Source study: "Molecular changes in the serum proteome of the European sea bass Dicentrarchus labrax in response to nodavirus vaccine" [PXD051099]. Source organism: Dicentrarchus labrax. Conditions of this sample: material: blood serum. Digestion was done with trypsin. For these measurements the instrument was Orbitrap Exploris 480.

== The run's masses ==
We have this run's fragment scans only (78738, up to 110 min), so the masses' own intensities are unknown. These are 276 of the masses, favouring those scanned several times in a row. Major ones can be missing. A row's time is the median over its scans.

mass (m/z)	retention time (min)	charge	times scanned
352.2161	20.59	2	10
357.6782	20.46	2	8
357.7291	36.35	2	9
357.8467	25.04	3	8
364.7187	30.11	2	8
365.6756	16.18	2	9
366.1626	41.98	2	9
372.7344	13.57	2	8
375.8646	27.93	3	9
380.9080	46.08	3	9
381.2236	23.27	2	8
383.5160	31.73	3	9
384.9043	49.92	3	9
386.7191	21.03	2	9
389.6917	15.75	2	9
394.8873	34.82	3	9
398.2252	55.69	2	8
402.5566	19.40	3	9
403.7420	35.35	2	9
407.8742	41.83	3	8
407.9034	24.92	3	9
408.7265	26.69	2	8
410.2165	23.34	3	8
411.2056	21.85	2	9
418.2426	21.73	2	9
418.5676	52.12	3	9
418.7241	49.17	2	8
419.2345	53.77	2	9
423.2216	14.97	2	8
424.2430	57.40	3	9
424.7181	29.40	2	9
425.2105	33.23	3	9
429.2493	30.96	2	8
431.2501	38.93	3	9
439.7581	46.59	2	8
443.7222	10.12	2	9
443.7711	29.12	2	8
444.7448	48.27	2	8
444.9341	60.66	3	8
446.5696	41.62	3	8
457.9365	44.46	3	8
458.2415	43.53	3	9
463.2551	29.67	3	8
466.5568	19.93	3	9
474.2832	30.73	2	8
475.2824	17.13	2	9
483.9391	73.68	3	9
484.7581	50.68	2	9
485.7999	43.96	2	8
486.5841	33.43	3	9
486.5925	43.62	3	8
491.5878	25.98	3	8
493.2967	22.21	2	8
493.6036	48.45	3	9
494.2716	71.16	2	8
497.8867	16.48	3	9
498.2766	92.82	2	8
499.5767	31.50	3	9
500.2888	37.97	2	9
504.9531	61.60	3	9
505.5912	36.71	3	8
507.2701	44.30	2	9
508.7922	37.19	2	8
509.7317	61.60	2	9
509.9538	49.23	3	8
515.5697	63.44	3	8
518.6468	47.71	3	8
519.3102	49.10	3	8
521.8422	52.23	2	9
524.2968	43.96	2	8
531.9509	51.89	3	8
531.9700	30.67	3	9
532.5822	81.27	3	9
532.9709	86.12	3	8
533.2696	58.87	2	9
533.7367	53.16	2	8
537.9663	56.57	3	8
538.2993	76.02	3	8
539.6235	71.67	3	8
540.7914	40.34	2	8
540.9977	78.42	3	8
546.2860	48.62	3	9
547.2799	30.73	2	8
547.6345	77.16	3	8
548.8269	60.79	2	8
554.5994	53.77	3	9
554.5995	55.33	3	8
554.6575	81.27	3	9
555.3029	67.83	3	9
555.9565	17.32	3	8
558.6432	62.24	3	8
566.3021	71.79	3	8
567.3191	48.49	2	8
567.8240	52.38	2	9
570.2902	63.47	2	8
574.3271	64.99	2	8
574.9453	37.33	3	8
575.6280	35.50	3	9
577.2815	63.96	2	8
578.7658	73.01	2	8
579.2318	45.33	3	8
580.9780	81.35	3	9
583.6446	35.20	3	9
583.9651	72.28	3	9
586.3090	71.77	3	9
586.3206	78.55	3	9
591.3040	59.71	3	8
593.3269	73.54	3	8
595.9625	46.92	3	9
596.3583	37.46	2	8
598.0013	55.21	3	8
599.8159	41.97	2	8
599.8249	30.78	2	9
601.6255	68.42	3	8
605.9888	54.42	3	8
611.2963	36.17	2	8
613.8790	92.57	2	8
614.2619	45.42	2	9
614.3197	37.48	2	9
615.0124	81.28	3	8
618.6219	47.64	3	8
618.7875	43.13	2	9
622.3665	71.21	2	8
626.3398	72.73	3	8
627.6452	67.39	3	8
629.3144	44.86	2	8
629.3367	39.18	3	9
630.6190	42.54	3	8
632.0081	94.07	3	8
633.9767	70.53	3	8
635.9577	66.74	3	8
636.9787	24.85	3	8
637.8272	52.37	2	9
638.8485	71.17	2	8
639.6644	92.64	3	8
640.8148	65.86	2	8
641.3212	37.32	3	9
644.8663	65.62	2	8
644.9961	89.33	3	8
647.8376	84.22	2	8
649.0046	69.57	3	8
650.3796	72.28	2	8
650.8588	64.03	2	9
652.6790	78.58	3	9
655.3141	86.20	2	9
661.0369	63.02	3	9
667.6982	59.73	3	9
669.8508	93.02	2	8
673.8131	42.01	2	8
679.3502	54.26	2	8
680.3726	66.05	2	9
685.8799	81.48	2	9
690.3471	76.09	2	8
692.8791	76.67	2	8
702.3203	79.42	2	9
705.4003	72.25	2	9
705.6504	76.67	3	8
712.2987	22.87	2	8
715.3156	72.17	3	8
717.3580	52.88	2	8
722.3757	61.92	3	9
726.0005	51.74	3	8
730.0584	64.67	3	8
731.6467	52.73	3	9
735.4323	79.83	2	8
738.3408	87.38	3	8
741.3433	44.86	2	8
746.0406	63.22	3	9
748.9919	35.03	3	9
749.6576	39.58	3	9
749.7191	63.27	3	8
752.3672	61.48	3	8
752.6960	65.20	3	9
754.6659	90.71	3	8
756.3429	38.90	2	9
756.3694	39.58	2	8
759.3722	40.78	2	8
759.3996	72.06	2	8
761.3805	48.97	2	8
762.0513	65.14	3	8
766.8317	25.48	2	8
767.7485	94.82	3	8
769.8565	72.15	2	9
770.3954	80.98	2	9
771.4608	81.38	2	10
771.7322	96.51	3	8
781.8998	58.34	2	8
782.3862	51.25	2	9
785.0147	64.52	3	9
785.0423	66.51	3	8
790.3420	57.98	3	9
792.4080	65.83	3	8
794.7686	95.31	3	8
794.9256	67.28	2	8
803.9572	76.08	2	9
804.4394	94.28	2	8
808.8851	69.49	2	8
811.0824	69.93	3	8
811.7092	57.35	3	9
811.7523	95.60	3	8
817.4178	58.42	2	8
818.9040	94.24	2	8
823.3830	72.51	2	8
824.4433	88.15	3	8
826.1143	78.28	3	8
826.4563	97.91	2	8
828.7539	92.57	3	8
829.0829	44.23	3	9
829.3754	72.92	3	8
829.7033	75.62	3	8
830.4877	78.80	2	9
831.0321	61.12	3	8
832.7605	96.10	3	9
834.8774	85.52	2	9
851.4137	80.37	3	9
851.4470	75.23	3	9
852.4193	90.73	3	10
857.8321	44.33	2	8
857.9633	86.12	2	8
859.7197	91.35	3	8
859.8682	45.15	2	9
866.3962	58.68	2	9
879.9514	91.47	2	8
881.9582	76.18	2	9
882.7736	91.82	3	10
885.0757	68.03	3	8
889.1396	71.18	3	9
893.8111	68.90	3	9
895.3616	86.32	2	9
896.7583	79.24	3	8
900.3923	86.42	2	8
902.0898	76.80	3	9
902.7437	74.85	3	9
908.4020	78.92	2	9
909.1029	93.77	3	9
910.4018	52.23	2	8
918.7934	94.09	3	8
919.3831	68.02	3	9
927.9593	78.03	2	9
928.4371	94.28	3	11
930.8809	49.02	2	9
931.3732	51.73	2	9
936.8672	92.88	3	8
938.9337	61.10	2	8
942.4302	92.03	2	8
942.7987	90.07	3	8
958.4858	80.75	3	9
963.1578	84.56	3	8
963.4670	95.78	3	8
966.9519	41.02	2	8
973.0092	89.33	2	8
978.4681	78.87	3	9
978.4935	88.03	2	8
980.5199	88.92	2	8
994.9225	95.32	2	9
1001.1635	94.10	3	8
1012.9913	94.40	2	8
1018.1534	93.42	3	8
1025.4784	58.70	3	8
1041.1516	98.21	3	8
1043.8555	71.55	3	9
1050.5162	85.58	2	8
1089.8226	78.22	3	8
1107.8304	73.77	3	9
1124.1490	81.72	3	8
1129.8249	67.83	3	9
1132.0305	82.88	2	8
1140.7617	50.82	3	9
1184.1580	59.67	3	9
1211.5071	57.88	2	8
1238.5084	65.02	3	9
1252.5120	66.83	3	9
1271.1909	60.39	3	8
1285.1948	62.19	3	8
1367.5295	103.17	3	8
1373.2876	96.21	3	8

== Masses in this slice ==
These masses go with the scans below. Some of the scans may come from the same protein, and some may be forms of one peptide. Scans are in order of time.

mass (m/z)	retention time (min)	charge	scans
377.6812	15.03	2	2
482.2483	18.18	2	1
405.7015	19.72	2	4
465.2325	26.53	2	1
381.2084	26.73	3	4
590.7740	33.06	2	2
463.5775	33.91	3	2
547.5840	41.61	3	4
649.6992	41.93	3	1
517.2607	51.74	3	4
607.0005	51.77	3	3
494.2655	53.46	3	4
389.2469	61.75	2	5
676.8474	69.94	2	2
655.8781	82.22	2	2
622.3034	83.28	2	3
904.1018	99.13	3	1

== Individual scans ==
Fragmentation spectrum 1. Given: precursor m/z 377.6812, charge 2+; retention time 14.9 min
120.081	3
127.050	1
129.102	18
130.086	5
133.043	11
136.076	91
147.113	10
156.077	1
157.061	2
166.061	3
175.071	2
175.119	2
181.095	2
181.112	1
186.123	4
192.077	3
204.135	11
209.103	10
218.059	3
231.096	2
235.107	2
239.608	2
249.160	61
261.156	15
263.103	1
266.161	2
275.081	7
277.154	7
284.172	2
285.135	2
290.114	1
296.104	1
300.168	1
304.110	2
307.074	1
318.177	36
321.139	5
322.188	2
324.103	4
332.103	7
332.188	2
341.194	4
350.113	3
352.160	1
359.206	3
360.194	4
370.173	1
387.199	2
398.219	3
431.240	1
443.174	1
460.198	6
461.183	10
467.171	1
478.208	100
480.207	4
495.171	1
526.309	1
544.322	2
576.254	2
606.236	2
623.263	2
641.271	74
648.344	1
Interpretation: LYC(cam)GGGK - 0.99
Protein: Cholesteryl ester transfer protein (cetp, A0A8P4K1R6)
Identified fragments:
- 147.113: y1+
- 204.135: y2+
- 261.156: y3+
- 318.177: y4+
- 478.208: y5+
- 239.608: y5++
- 641.271: y6+
- 321.139: y6++
- 277.154: b2+
- 129.102: y1-H2O+
- 130.086: y1-NH3+
- 186.123: y2-H2O+
- 300.168: y4-H2O+
- 461.183: y5-NH3+
- 231.096: y5-NH3++
- 249.160: a2+
- 218.059: internal C(cam)G
- 275.081: internal C(cam)GG
- 296.104: internal YC(cam)-CO
- 324.103: internal YC(cam)
- 332.103: internal C(cam)GGG
- 133.043: immonium C(cam)
- 136.076: immonium Y

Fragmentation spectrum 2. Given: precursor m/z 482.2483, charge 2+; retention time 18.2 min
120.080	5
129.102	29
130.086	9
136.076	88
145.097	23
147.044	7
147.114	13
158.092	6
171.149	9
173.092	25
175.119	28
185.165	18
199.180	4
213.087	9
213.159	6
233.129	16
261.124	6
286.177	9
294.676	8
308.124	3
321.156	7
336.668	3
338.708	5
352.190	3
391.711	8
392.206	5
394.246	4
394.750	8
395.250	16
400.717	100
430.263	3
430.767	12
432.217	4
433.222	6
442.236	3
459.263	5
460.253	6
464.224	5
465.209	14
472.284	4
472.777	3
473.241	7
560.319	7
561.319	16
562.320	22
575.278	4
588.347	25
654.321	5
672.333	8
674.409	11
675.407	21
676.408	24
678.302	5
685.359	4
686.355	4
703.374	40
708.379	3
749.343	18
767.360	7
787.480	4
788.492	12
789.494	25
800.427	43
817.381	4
Interpretation: YPDVRGEK - 0.90
Protein: Cholesteryl ester transfer protein (cetp, A0A8P4K1R6)
Identified fragments:
- 147.114: y1+
- 588.347: y5+
- 294.676: y5++
- 703.374: y6+
- 352.190: y6++
- 800.427: y7+
- 400.717: y7++
- 261.124: b2+
- 817.381: b7+
- 129.102: y1-H2O+
- 130.086: y1-NH3+
- 685.359: y6-H2O+
- 686.355: y6-NH3+
- 391.711: y7-H2O++
- 392.206: y7-NH3++
- 233.129: a2+
- 473.241: parent-H2O++
- 213.087: internal PD
- 654.321: internal PDVRGE
- 136.076: immonium Y

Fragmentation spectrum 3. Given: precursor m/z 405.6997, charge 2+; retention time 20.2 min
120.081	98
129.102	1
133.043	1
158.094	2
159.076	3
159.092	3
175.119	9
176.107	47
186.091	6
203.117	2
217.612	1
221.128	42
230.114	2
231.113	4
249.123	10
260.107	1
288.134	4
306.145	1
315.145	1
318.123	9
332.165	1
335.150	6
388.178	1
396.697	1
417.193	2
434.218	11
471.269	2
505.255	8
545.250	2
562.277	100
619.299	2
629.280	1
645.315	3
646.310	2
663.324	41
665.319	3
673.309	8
Interpretation: FTGAVC(cam)R - 0.99
Protein: Cholesteryl ester transfer protein (cetp, A0A8P4K1R6)
Identified fragments:
- 175.119: y1+
- 335.150: y2+
- 434.218: y3+
- 505.255: y4+
- 562.277: y5+
- 663.324: y6+
- 332.165: y6++
- 249.123: b2+
- 306.145: b3+
- 158.094: y1-NH3+
- 318.123: y2-NH3+
- 417.193: y3-NH3+
- 545.250: y5-NH3+
- 645.315: y6-H2O+
- 231.113: b2-H2O+
- 288.134: b3-H2O+
- 221.128: a2+
- 396.697: parent-H2O++
- 159.076: internal TG
- 230.114: internal TGA
- 260.107: internal VC(cam)
- 120.081: immonium F
- 133.043: immonium C(cam)

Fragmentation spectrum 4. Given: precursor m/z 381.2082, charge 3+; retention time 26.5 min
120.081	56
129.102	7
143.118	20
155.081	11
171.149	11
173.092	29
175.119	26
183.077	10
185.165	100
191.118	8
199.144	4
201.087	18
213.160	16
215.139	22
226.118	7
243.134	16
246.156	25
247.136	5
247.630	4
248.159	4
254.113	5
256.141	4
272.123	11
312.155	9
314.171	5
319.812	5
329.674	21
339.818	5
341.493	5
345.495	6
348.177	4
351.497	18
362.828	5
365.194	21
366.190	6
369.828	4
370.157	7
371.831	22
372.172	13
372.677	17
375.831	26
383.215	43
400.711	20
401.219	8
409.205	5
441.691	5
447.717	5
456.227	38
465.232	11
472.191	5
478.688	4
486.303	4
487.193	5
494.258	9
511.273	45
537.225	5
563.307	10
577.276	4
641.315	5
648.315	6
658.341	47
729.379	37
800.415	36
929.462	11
Interpretation: VIEAAFQHAR - 0.99
Protein: Cholesteryl ester transfer protein (cetp, A0A8P4K1R6)
Identified fragments:
- 175.119: y1+
- 246.156: y2+
- 383.215: y3+
- 511.273: y4+
- 256.141: y4++
- 658.341: y5+
- 329.674: y5++
- 729.379: y6+
- 365.194: y6++
- 800.415: y7+
- 400.711: y7++
- 929.462: y8+
- 465.232: y8++
- 213.160: b2+
- 366.190: y3-NH3+
- 247.630: y4-NH3++
- 641.315: y5-NH3+
- 456.227: y8-H2O++
- 185.165: a2+
- 173.092: internal EA-CO
- 183.077: internal EA-H2O
- 201.087: internal EA
- 215.139: internal IE-CO
- 243.134: internal IE
- 254.113: internal EAA-H2O
- 272.123: internal EAA
- 314.171: internal IEA
- 120.081: immonium F

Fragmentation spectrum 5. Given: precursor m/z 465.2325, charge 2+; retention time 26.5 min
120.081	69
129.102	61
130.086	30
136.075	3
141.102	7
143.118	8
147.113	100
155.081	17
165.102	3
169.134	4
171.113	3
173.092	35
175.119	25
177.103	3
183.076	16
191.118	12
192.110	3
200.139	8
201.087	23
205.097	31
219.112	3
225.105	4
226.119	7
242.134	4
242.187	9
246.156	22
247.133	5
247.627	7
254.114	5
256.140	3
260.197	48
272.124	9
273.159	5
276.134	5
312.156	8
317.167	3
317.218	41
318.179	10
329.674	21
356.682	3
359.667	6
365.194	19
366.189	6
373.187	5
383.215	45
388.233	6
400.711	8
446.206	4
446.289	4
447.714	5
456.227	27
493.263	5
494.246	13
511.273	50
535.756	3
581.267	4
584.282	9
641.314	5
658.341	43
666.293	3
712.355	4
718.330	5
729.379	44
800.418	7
Against scan 4, this peptide measures about 212.15 Da lighter. Shared peaks include scan 4's y4+, y4++, y5+, y5++, y6+, y6++, y7+ and y7++.
Interpretation: EAAFQHAR - 0.99
Protein: Cholesteryl ester transfer protein (cetp, A0A8P4K1R6)
Identified fragments:
- 175.119: y1+
- 246.156: y2+
- 383.215: y3+
- 511.273: y4+
- 256.140: y4++
- 658.341: y5+
- 329.674: y5++
- 729.379: y6+
- 365.194: y6++
- 800.418: y7+
- 400.711: y7++
- 201.087: b2+
- 272.124: b3+
- 366.189: y3-NH3+
- 493.263: y4-H2O+
- 494.246: y4-NH3+
- 247.627: y4-NH3++
- 641.314: y5-NH3+
- 712.355: y6-NH3+
- 356.682: y6-NH3++
- 183.076: b2-H2O+
- 254.114: b3-H2O+
- 666.293: b6-H2O+
- 173.092: a2+
- 456.227: parent-H2O++
- 191.118: internal AF-CO
- 219.112: internal AF
- 276.134: internal FQ
- 120.081: immonium F

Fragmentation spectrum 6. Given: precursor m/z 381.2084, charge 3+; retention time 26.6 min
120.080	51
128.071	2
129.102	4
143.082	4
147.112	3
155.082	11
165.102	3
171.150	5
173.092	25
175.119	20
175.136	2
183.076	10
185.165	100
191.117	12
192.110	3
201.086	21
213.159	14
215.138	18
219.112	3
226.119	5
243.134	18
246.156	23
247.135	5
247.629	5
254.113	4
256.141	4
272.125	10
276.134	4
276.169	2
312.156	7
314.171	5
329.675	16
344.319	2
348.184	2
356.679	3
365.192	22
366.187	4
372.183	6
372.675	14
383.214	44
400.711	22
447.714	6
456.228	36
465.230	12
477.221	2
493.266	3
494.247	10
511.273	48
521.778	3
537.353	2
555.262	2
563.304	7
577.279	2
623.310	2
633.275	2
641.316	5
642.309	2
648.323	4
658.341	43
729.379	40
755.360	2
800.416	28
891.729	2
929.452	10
Same precursor as scan 4 and at about the same time. Shared peaks include that scan's y5+, y5++, y6+, y6++, y7+, y7++, y8+ and y8++.
Interpretation: VIEAAFQHAR - 0.99
Protein: Cholesteryl ester transfer protein (cetp, A0A8P4K1R6)
Identified fragments:
- 175.119: y1+
- 246.156: y2+
- 383.214: y3+
- 192.110: y3++
- 511.273: y4+
- 256.141: y4++
- 658.341: y5+
- 329.675: y5++
- 729.379: y6+
- 365.192: y6++
- 800.416: y7+
- 400.711: y7++
- 929.452: y8+
- 465.230: y8++
- 521.778: y9++
- 348.184: y9+++
- 213.159: b2+
- 366.187: y3-NH3+
- 494.247: y4-NH3+
- 247.629: y4-NH3++
- 641.316: y5-NH3+
- 356.679: y6-NH3++
- 456.228: y8-H2O++
- 185.165: a2+
- 143.082: internal AA
- 173.092: internal EA-CO
- 183.076: internal EA-H2O
- 191.117: internal AF-CO
- 201.086: internal EA
- 215.138: internal IE-CO
- 219.112: internal AF
- 243.134: internal IE
- 254.113: internal EAA-H2O
- 272.125: internal EAA
- 276.134: internal FQ
- 314.171: internal IEA
- 120.080: immonium F

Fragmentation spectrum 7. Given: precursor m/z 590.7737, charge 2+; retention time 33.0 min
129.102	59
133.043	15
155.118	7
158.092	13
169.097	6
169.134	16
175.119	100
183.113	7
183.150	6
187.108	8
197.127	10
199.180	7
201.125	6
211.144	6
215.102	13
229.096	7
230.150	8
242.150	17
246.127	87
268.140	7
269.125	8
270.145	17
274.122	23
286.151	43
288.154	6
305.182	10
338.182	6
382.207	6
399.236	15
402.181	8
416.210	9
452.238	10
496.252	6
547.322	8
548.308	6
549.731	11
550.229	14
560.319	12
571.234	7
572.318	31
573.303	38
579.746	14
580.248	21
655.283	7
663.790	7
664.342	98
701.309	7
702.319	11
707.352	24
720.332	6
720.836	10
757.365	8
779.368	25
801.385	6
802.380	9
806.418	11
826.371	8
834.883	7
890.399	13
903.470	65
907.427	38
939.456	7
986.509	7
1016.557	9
Interpretation: C(cam)LQDPASAYR - 0.99
Protein: Cholesteryl ester transfer protein (cetp, A0A8P4K1R6)
Identified fragments:
- 175.119: y1+
- 338.182: y2+
- 496.252: y4+
- 664.342: y6+
- 779.368: y7+
- 907.427: y8+
- 274.122: b2+
- 402.181: b3+
- 158.092: y1-NH3+
- 890.399: y8-NH3+
- 133.043: a1+
- 246.127: a2+

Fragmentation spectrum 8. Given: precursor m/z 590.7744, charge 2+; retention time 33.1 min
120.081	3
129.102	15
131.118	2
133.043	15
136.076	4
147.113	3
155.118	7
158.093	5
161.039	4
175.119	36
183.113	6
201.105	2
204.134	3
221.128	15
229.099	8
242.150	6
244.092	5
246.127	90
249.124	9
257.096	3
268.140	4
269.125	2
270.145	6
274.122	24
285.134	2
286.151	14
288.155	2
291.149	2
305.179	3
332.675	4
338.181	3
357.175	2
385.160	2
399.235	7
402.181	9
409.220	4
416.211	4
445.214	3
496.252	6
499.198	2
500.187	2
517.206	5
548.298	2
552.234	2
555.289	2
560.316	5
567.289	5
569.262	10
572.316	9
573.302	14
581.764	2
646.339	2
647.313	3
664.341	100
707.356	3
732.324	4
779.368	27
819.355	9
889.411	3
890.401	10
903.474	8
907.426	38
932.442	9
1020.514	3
The same precursor as scan 7 and at about the same time. Shared peaks include that scan's b2+, b3+, y1+, y2+, y4+, y6+, y7+ and y8+.
Interpretation: C(cam)LQDPASAYR - 0.99
Protein: Cholesteryl ester transfer protein (cetp, A0A8P4K1R6)
Identified fragments:
- 175.119: y1+
- 338.181: y2+
- 409.220: y3+
- 496.252: y4+
- 567.289: y5+
- 664.341: y6+
- 332.675: y6++
- 779.368: y7+
- 907.426: y8+
- 1020.514: y9+
- 274.122: b2+
- 402.181: b3+
- 517.206: b4+
- 158.093: y1-NH3+
- 647.313: y6-NH3+
- 889.411: y8-H2O+
- 890.401: y8-NH3+
- 445.214: y8-H2O++
- 499.198: b4-H2O+
- 133.043: a1+
- 246.127: a2+
- 581.764: parent-H2O++
- 242.150: internal LQ
- 244.092: internal QD
- 357.175: internal LQD
- 136.076: immonium Y

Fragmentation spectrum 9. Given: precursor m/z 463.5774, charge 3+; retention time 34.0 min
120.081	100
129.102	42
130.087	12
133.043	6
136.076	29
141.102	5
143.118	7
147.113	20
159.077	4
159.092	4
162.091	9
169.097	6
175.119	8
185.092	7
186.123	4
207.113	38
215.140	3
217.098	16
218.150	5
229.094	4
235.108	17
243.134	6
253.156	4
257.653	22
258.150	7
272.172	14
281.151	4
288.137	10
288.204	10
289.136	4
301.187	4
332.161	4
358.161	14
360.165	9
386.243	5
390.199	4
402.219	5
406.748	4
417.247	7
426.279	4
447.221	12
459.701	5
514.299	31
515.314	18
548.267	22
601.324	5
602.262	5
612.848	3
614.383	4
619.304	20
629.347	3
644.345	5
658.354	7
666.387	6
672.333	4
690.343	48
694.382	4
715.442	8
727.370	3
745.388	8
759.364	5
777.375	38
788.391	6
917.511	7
Interpretation: KC(cam)LLESGSPELR - 0.99
Protein: Cholesteryl ester transfer protein (cetp, A0A8P4K1R6)
Identified fragments:
- 175.119: y1+
- 288.204: y2+
- 417.247: y3+
- 514.299: y4+
- 257.653: y4++
- 601.324: y5+
- 658.354: y6+
- 745.388: y7+
- 289.136: b2+
- 402.219: b3+
- 258.150: b4++
- 644.345: b5+
- 788.391: b7+
- 727.370: y7-H2O+
- 133.043: immonium C(cam)

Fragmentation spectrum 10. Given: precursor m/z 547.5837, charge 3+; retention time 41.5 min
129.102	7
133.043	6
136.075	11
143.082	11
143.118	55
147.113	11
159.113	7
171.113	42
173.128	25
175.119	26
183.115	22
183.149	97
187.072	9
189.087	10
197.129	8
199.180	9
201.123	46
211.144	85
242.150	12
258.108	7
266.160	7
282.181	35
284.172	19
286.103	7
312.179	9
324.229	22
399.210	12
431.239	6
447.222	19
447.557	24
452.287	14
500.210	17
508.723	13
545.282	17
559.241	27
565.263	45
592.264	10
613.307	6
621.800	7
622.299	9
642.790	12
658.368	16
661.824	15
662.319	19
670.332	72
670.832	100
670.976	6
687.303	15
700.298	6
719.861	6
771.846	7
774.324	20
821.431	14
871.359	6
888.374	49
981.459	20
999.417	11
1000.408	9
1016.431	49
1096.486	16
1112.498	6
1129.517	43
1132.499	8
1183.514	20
Interpretation: VAADTSDC(cam)YLNFHK - 0.99
Protein: Cholesteryl ester transfer protein (cetp, A0A8P4K1R6)
Identified fragments:
- 147.113: y1+
- 284.172: y2+
- 431.239: y3+
- 545.282: y4+
- 658.368: y5+
- 821.431: y6+
- 981.459: y7+
- 1096.486: y8+
- 1183.514: y9+
- 592.264: y9++
- 642.790: y10++
- 700.298: y11++
- 171.113: b2+
- 242.150: b3+
- 129.102: y1-H2O+
- 266.160: y2-H2O+
- 143.118: a2+
- 258.108: internal AAD
- 133.043: immonium C(cam)
- 136.075: immonium Y
Probable co-eluting peptide: LSVPIIQNSQC(cam)SHR [z=3] - y1+ 175.119, b2+ 201.123, y2+ 312.179, y3+ 399.210, y4+ 559.241, y5+ 687.303, y7+ 888.374, y8+ 1016.431, y9+ 1129.517

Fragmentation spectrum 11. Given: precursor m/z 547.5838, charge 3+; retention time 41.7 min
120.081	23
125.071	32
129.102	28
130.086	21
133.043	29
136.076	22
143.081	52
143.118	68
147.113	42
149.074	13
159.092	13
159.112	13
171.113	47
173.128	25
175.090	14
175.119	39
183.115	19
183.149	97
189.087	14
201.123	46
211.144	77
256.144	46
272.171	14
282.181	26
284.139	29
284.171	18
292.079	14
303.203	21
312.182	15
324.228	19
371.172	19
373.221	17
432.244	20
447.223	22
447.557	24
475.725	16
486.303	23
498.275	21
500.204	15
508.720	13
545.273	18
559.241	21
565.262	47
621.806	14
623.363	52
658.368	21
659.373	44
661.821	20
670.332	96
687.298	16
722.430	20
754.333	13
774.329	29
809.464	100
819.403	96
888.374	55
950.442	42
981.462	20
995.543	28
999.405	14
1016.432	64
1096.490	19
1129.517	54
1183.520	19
The same precursor as scan 10 and at about the same time. Shared peaks include that scan's b2+, y1+, y2+, y5+, y7+, y8+ and y9+.
Interpretation: VAADTSDC(cam)YLNFHK - 0.99
Protein: Cholesteryl ester transfer protein (cetp, A0A8P4K1R6)
Identified fragments:
- 147.113: y1+
- 284.171: y2+
- 658.368: y5+
- 981.462: y7+
- 1096.490: y8+
- 1183.520: y9+
- 171.113: b2+
- 129.102: y1-H2O+
- 130.086: y1-NH3+
- 143.118: a2+
- 120.081: immonium F
- 133.043: immonium C(cam)
- 136.076: immonium Y
Probable co-eluting peptide: LSVPIIQNSQC(cam)SHR [z=3] - y1+ 175.119, b2+ 201.123, y4+ 559.241, y5+ 687.298, y6+ 774.329, y7+ 888.374, y8+ 1016.432, y9+ 1129.517

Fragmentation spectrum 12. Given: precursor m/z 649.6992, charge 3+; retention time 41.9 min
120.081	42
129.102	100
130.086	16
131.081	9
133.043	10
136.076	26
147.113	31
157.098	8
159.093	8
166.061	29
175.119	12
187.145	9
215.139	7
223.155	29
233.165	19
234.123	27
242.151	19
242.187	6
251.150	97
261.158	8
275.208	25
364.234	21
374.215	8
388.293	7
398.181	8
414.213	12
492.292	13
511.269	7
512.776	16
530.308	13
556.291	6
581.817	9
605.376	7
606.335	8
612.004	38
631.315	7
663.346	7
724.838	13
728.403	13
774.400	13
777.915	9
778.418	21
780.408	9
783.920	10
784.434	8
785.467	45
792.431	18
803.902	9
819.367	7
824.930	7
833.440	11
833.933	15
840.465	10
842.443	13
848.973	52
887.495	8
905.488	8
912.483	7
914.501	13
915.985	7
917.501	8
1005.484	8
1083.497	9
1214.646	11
Interpretation: LHLQLQGDKEPNWLKK - 0.99
Protein: Cholesteryl ester transfer protein (cetp, A0A8P4K1R6)
Identified fragments:
- 147.113: y1+
- 275.208: y2+
- 388.293: y3+
- 785.467: y6+
- 914.501: y7+
- 1214.646: y10+
- 728.403: y12++
- 792.431: y13++
- 848.973: y14++
- 917.501: y15++
- 612.004: y15+++
- 251.150: b2+
- 364.234: b3+
- 492.292: b4+
- 605.376: b5+
- 905.488: b8+
- 581.817: b10++
- 780.408: b13++
- 129.102: y1-H2O+
- 130.086: y1-NH3+
- 663.346: y11-NH3++
- 783.920: y13-NH3++
- 840.465: y14-NH3++
- 223.155: a2+
- 242.151: internal LQ
- 242.187: internal LK
- 398.181: internal PNW
- 414.213: internal NWL
- 511.269: internal PNWL
- 159.093: immonium W

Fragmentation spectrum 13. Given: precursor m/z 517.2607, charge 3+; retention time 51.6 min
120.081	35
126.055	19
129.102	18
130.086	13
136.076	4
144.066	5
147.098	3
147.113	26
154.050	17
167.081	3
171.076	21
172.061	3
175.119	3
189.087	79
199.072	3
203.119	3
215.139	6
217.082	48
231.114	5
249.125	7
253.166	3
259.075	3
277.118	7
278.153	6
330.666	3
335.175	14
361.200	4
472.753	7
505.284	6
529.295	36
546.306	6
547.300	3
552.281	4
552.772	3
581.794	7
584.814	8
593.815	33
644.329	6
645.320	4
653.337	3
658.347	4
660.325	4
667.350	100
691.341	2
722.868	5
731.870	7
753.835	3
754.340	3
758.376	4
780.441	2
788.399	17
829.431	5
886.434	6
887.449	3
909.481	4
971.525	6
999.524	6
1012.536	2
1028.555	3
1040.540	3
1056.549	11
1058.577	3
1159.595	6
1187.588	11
Interpretation: SEFELRPGEGIGMK - 0.99
Protein: Cholesteryl ester transfer protein (cetp, A0A8P4K1R6)
Identified fragments:
- 147.113: y1+
- 278.153: y2+
- 335.175: y3+
- 505.284: y5+
- 691.341: y7+
- 788.399: y8+
- 472.753: y9++
- 529.295: y10++
- 593.815: y11++
- 667.350: y12++
- 731.870: y13++
- 217.082: b2+
- 129.102: y1-H2O+
- 130.086: y1-NH3+
- 584.814: y11-H2O++
- 658.347: y12-H2O++
- 722.868: y13-H2O++
- 199.072: b2-H2O+
- 189.087: a2+
- 249.125: internal EF-CO
- 277.118: internal EF
- 546.306: internal FELR
- 120.081: immonium F

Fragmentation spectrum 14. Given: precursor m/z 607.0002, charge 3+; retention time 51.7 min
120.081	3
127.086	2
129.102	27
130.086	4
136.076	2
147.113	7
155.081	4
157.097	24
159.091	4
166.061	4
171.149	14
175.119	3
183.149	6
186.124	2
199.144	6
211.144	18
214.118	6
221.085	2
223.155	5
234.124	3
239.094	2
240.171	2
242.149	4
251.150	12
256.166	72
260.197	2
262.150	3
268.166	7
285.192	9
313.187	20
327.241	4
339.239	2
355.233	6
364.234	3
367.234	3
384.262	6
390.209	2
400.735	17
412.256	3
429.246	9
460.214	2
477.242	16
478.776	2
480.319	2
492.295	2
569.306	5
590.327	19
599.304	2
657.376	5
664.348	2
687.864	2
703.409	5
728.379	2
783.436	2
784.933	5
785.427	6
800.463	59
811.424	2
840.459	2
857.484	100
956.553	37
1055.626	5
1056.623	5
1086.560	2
Against scan 12, this peptide measures about 128.10 Da lighter. The peaks in common include scan 12's b2+, b3+, b4+ and y1+. Shifted by that mass, divided by the ion's charge: scan 12's y3+ to 260.197 (y2+ here), y6+ to 657.376 (y5+ here), y10+ to 1086.560 (y9+ here), y12++ to 664.348 (y11++ here), y13++ to 728.379 (y12++ here).
Interpretation: LHLQLQGDKEPNWLK - 0.90
Protein: Cholesteryl ester transfer protein (cetp, A0A8P4K1R6)
Identified fragments:
- 147.113: y1+
- 260.197: y2+
- 657.376: y5+
- 1086.560: y9+
- 664.348: y11++
- 728.379: y12++
- 784.933: y13++
- 569.306: y14+++
- 251.150: b2+
- 364.234: b3+
- 492.295: b4+
- 129.102: y1-H2O+
- 130.086: y1-NH3+
- 429.246: y3-NH3+
- 599.304: y10-NH3++
- 223.155: a2+
- 159.091: immonium W
Probable co-eluting peptide: GVVVGPILSQSR [z=2] - b2+ 157.097, y1+ 175.119, b3+ 256.166, y2+ 262.150, b4+ 355.233, y3+ 390.209, b5+ 412.256, y4+ 477.242, y5+ 590.327, y6+ 703.409, y7+ 800.463, y8+ 857.484, y9+ 956.553, y10+ 1055.626

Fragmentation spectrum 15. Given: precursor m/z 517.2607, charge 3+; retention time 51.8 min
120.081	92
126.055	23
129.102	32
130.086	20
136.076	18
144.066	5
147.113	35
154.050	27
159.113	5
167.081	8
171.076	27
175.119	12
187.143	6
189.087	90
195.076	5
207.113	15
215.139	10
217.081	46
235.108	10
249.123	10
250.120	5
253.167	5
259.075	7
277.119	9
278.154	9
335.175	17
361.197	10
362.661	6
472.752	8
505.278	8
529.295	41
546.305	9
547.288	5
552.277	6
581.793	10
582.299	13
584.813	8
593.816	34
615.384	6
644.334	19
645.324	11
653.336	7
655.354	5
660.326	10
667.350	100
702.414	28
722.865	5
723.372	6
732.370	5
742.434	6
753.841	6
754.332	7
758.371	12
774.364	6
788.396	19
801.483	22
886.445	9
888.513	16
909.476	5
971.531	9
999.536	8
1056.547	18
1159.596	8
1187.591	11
The same precursor as scan 13 and at about the same time. Recurring here: scan 13's y2+, y3+, y5+, y8+, y9++, y10++, y11++ and y12++.
Interpretation: SEFELRPGEGIGMK - 0.99
Protein: Cholesteryl ester transfer protein (cetp, A0A8P4K1R6)
Identified fragments:
- 147.113: y1+
- 278.154: y2+
- 335.175: y3+
- 505.278: y5+
- 788.396: y8+
- 472.752: y9++
- 529.295: y10++
- 593.816: y11++
- 667.350: y12++
- 217.081: b2+
- 129.102: y1-H2O+
- 130.086: y1-NH3+
- 584.813: y11-H2O++
- 722.865: y13-H2O++
- 189.087: a2+
- 249.123: internal EF-CO
- 277.119: internal EF
- 546.305: internal FELR
- 120.081: immonium F
- 723.372: y13-H2O++ M+1

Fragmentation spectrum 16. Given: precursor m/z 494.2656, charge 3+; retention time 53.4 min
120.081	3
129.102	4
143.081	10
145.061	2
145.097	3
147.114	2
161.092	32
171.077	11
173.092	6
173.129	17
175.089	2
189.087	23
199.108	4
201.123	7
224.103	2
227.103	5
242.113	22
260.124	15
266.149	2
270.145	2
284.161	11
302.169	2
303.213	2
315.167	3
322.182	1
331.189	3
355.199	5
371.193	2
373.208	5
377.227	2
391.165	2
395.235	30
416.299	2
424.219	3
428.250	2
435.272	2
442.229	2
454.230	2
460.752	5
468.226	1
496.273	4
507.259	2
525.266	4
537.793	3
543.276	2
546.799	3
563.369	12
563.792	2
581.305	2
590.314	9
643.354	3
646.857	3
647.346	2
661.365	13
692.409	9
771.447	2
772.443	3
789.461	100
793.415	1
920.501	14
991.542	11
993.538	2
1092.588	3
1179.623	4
Interpretation: TSLSTAMPEFIRK - 0.99
Protein: Cholesteryl ester transfer protein (cetp, A0A8P4K1R6)
Identified fragments:
- 147.114: y1+
- 303.213: y2+
- 416.299: y3+
- 563.369: y4+
- 692.409: y5+
- 789.461: y6+
- 395.235: y6++
- 920.501: y7+
- 460.752: y7++
- 991.542: y8+
- 496.273: y8++
- 1092.588: y9+
- 546.799: y9++
- 1179.623: y10+
- 590.314: y10++
- 646.857: y11++
- 189.087: b2+
- 302.169: b3+
- 129.102: y1-H2O+
- 771.447: y6-H2O+
- 772.443: y6-NH3+
- 537.793: y9-H2O++
- 581.305: y10-H2O++
- 171.077: b2-H2O+
- 284.161: b3-H2O+
- 371.193: b4-H2O+
- 543.276: b6-H2O+
- 161.092: a2+
- 145.097: internal TA-CO
- 173.092: internal TA
- 173.129: internal SL-CO
- 199.108: internal PE-CO
- 201.123: internal SL
- 227.103: internal PE
- 242.113: internal STA-H2O
- 260.124: internal STA
- 373.208: internal LSTA
- 391.165: internal STAM
- 643.354: internal PEFIR
- 120.081: immonium F

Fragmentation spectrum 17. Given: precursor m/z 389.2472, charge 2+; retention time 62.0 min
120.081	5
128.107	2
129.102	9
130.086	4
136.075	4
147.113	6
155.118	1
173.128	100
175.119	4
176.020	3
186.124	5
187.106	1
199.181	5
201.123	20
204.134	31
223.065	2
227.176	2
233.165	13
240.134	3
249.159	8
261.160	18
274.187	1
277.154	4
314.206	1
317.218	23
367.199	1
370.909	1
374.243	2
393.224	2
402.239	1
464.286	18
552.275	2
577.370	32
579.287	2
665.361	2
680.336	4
Interpretation: SLLFIGK - 0.98
Protein: Cholesteryl ester transfer protein (cetp, A0A8P4K1R6)
Identified fragments:
- 147.113: y1+
- 204.134: y2+
- 317.218: y3+
- 464.286: y4+
- 577.370: y5+
- 201.123: b2+
- 314.206: b3+
- 129.102: y1-H2O+
- 130.086: y1-NH3+
- 186.124: y2-H2O+
- 187.106: y2-NH3+
- 173.128: a2+
- 199.181: internal LL-CO
- 227.176: internal LL
- 233.165: internal LF-CO
- 261.160: internal LF
- 374.243: internal LLF
- 120.081: immonium F

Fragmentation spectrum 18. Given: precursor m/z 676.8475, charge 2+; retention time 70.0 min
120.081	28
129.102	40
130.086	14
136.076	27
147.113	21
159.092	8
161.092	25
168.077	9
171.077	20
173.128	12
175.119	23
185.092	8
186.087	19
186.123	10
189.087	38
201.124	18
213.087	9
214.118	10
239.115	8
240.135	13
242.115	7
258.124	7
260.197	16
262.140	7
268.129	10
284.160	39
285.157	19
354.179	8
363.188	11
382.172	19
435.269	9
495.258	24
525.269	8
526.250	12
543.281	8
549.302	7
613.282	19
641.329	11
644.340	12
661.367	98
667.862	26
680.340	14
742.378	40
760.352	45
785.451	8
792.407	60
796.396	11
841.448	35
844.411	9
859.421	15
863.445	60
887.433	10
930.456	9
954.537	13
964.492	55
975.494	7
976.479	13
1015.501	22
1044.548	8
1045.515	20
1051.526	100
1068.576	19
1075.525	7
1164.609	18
Against scan 16, this peptide measures about 128.09 Da lighter. Shared peaks include that scan's b2+. Moved by the same mass: scan 16's y2+ to 175.119 (y1+ here), y4+ to 435.269 (y3+ here), y6+ to 661.367 (y5+ here), y7+ to 792.407 (y6+ here), y8+ to 863.445 (y7+ here).
Interpretation: TSLSTAMPEFIR - 0.99
Protein: Cholesteryl ester transfer protein (cetp, A0A8P4K1R6)
Identified fragments:
- 175.119: y1+
- 435.269: y3+
- 661.367: y5+
- 792.407: y6+
- 863.445: y7+
- 964.492: y8+
- 1051.526: y9+
- 1164.609: y10+
- 189.087: b2+
- 644.340: y5-NH3+
- 171.077: b2-H2O+
- 284.160: b3-H2O+
- 543.281: b6-H2O+
- 161.092: a2+
- 173.128: internal SL-CO
- 201.124: internal SL
- 120.081: immonium F
Probable co-eluting peptide: QGVNLVTSYMLK [z=2] - y1+ 147.113, b2+ 186.087, y2+ 260.197, b3+ 285.157, y5+ 641.329, y6+ 742.378, y7+ 841.448, y8+ 954.537, y9+ 1068.576

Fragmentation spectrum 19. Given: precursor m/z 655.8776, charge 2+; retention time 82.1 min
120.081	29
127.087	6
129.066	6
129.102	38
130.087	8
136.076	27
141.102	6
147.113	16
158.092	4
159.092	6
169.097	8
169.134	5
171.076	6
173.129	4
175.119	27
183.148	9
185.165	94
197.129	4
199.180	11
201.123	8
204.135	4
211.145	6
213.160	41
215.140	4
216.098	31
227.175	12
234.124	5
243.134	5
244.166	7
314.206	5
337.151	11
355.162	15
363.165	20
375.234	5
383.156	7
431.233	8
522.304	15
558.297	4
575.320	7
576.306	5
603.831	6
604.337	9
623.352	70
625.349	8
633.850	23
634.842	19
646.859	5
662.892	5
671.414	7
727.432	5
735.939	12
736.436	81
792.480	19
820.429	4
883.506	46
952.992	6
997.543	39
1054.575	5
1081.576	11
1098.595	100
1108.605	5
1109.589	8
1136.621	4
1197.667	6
Interpretation: LVTNFITFTVR - 0.99
Protein: Cholesteryl ester transfer protein (cetp, A0A8P4K1R6)
Identified fragments:
- 175.119: y1+
- 375.234: y3+
- 522.304: y4+
- 623.352: y5+
- 736.436: y6+
- 883.506: y7+
- 997.543: y8+
- 1098.595: y9+
- 1197.667: y10+
- 213.160: b2+
- 314.206: b3+
- 575.320: b5+
- 158.092: y1-NH3+
- 1081.576: y9-NH3+
- 558.297: b5-NH3+
- 185.165: a2+
- 173.129: internal VT-CO
- 197.129: internal IT-H2O
- 201.123: internal VT
- 215.140: internal IT
- 216.098: internal TN
- 363.165: internal TNF
- 120.081: immonium F

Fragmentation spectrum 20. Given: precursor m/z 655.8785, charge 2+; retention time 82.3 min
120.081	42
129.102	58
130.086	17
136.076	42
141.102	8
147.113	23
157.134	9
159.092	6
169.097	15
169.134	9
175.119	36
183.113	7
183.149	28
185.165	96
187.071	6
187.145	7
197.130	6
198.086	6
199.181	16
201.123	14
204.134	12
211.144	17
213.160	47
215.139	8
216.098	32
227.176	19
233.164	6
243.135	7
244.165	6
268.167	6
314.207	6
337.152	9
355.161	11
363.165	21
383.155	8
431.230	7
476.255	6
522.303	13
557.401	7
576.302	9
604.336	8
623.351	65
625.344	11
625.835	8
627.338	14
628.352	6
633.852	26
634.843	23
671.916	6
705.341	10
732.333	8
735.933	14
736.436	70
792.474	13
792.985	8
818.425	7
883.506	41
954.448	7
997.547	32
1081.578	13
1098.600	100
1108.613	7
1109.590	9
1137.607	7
The same precursor as scan 19 and at about the same time. The peaks in common include that scan's b3+, y1+, y4+, y5+, y6+, y7+, y8+ and y9+.
Interpretation: LVTNFITFTVR - 0.99
Protein: Cholesteryl ester transfer protein (cetp, A0A8P4K1R6)
Identified fragments:
- 175.119: y1+
- 522.303: y4+
- 623.351: y5+
- 736.436: y6+
- 883.506: y7+
- 997.547: y8+
- 1098.600: y9+
- 213.160: b2+
- 314.207: b3+
- 1081.578: y9-NH3+
- 185.165: a2+
- 183.113: internal VT-H2O
- 187.145: internal IT-CO
- 197.130: internal IT-H2O
- 198.086: internal TN-H2O
- 201.123: internal VT
- 215.139: internal IT
- 216.098: internal TN
- 363.165: internal TNF
- 120.081: immonium F

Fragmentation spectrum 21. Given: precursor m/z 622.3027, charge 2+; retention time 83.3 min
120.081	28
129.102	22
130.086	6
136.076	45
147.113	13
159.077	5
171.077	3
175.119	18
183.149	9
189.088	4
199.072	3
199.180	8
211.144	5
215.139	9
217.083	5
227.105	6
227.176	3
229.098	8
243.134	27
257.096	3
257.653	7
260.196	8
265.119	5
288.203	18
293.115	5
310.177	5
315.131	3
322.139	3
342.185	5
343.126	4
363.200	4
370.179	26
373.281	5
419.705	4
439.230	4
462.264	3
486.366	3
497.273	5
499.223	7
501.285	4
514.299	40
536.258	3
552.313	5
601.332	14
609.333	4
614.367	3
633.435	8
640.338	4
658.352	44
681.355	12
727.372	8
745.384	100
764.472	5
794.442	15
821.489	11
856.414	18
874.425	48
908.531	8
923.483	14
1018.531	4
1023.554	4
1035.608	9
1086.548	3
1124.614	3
Against scan 9, this peptide measures about 145.12 Da lighter. Recurring here: that scan's y1+, y2+, y4+, y5+, y6+ and y7+. Shifted by that mass: scan 9's b3+ to 257.096 (b2+ here), b5+ to 499.223 (b4+ here).
Interpretation: C(pyrocam)LLESGSPELR - 0.75
Protein: Cholesteryl ester transfer protein (cetp, A0A8P4K1R6), if the peptide is right
Identified fragments:
- 175.119: y1+
- 288.203: y2+
- 514.299: y4+
- 601.332: y5+
- 658.352: y6+
- 745.384: y7+
- 874.425: y8+
- 257.096: b2+
- 370.179: b3+
- 499.223: b4+
- 497.273: y4-NH3+
- 640.338: y6-H2O+
- 727.372: y7-H2O+
- 856.414: y8-H2O+
- 229.098: a2+
- 342.185: a3+
- 189.088: internal ES-CO
- 199.072: internal ES-H2O
- 199.180: internal LL-CO
- 215.139: internal LE-CO
- 217.083: internal ES
- 227.105: internal PE
- 227.176: internal LL
- 243.134: internal LE

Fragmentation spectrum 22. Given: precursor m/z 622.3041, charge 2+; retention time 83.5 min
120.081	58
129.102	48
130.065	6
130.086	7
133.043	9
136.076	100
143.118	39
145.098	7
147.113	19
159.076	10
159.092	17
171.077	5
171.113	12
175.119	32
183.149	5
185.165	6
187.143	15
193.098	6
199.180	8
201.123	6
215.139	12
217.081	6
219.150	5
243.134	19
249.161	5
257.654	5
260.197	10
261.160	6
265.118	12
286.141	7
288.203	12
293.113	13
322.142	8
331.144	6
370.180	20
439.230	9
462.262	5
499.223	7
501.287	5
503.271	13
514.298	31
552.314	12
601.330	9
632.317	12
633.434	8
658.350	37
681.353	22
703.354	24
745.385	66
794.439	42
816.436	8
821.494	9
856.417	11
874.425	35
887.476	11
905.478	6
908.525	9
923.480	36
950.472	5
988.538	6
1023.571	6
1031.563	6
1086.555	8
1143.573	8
Against scan 9, the neutral mass is about 145.12 Da lighter. Recurring here: scan 9's y1+, y2+, y4+, y5+, y6+ and y7+. Moved by the same mass: that scan's b5+ to 499.223 (b4+ here).
Interpretation: C(pyrocam)LLESGSPELR - 0.70
Protein: Cholesteryl ester transfer protein (cetp, A0A8P4K1R6), if the peptide is right
Identified fragments:
- 175.119: y1+
- 288.203: y2+
- 514.298: y4+
- 601.330: y5+
- 658.350: y6+
- 745.385: y7+
- 874.425: y8+
- 370.180: b3+
- 499.223: b4+
- 856.417: y8-H2O+

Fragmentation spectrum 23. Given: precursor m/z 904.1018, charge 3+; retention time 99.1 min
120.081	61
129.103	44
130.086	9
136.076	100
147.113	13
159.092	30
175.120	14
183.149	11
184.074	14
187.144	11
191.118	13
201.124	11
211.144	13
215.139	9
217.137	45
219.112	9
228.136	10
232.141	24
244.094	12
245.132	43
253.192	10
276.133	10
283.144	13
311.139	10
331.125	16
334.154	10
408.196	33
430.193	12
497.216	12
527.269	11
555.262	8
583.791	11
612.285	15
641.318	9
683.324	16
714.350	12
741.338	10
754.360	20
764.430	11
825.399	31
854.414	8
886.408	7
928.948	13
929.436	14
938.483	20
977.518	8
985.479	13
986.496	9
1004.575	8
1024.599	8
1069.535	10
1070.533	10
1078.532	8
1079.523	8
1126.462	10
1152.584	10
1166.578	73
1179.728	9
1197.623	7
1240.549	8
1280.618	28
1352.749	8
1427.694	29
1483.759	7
Interpretation: MLYFWLSDQVFNPMLAAAHQDGR - 0.99
Protein: Cholesteryl ester transfer protein (cetp, A0A8P4K1R6)
Identified fragments:
- 175.120: y1+
- 232.141: y2+
- 612.285: y5+
- 683.324: y6+
- 754.360: y7+
- 825.399: y8+
- 938.483: y9+
- 1069.535: y10+
- 1166.578: y11+
- 583.791: y11++
- 1280.618: y12+
- 1427.694: y13+
- 714.350: y13++
- 928.948: y17++
- 985.479: y18++
- 1078.532: y19++
- 245.132: b2+
- 408.196: b3+
- 555.262: b4+
- 741.338: b5+
- 217.137: a2+
- 527.269: a4+
- 201.124: internal LS
- 228.136: internal QV
- 244.094: internal DQ
- 283.144: internal YF-CO
- 311.139: internal YF
- 331.125: internal SDQ
- 334.154: internal FW
- 430.193: internal SDQV
- 497.216: internal YFW
- 120.081: immonium F
- 136.076: immonium Y
- 159.092: immonium W
- 1070.533: y10+ M+1

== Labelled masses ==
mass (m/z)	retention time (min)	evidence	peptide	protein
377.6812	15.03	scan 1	LYC(cam)GGGK	cetp
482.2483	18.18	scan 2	YPDVRGEK	cetp
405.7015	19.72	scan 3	FTGAVC(cam)R	cetp
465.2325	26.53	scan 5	EAAFQHAR	cetp
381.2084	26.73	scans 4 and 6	VIEAAFQHAR	cetp
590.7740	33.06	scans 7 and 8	C(cam)LQDPASAYR	cetp
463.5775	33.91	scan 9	KC(cam)LLESGSPELR	cetp
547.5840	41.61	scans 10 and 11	VAADTSDC(cam)YLNFHK	cetp
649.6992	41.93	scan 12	LHLQLQGDKEPNWLKK	cetp
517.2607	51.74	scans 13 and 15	SEFELRPGEGIGMK	cetp
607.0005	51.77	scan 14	LHLQLQGDKEPNWLK	cetp
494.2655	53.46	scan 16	TSLSTAMPEFIRK	cetp
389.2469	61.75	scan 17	SLLFIGK	cetp
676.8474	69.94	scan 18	TSLSTAMPEFIR	cetp
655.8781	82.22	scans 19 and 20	LVTNFITFTVR	cetp
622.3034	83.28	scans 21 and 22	C(pyrocam)LLESGSPELR (uncertain)	cetp, if the peptide is right
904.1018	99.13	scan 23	MLYFWLSDQVFNPMLAAAHQDGR	cetp

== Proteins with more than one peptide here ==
- Scans 1, 2, 3, 4, 5, 6, 7, 8, 9, 10, 11, 12, 13, 14, 15, 16, 17, 18, 19, 20 and 23: 16 peptides of Cholesteryl ester transfer protein (cetp, A0A8P4K1R6). These scans cover residues 25-41, 57-81, 99-112, 181-228, 312-334 and 350-373 of its 528 residues. Scans 21 and 22 may belong here too.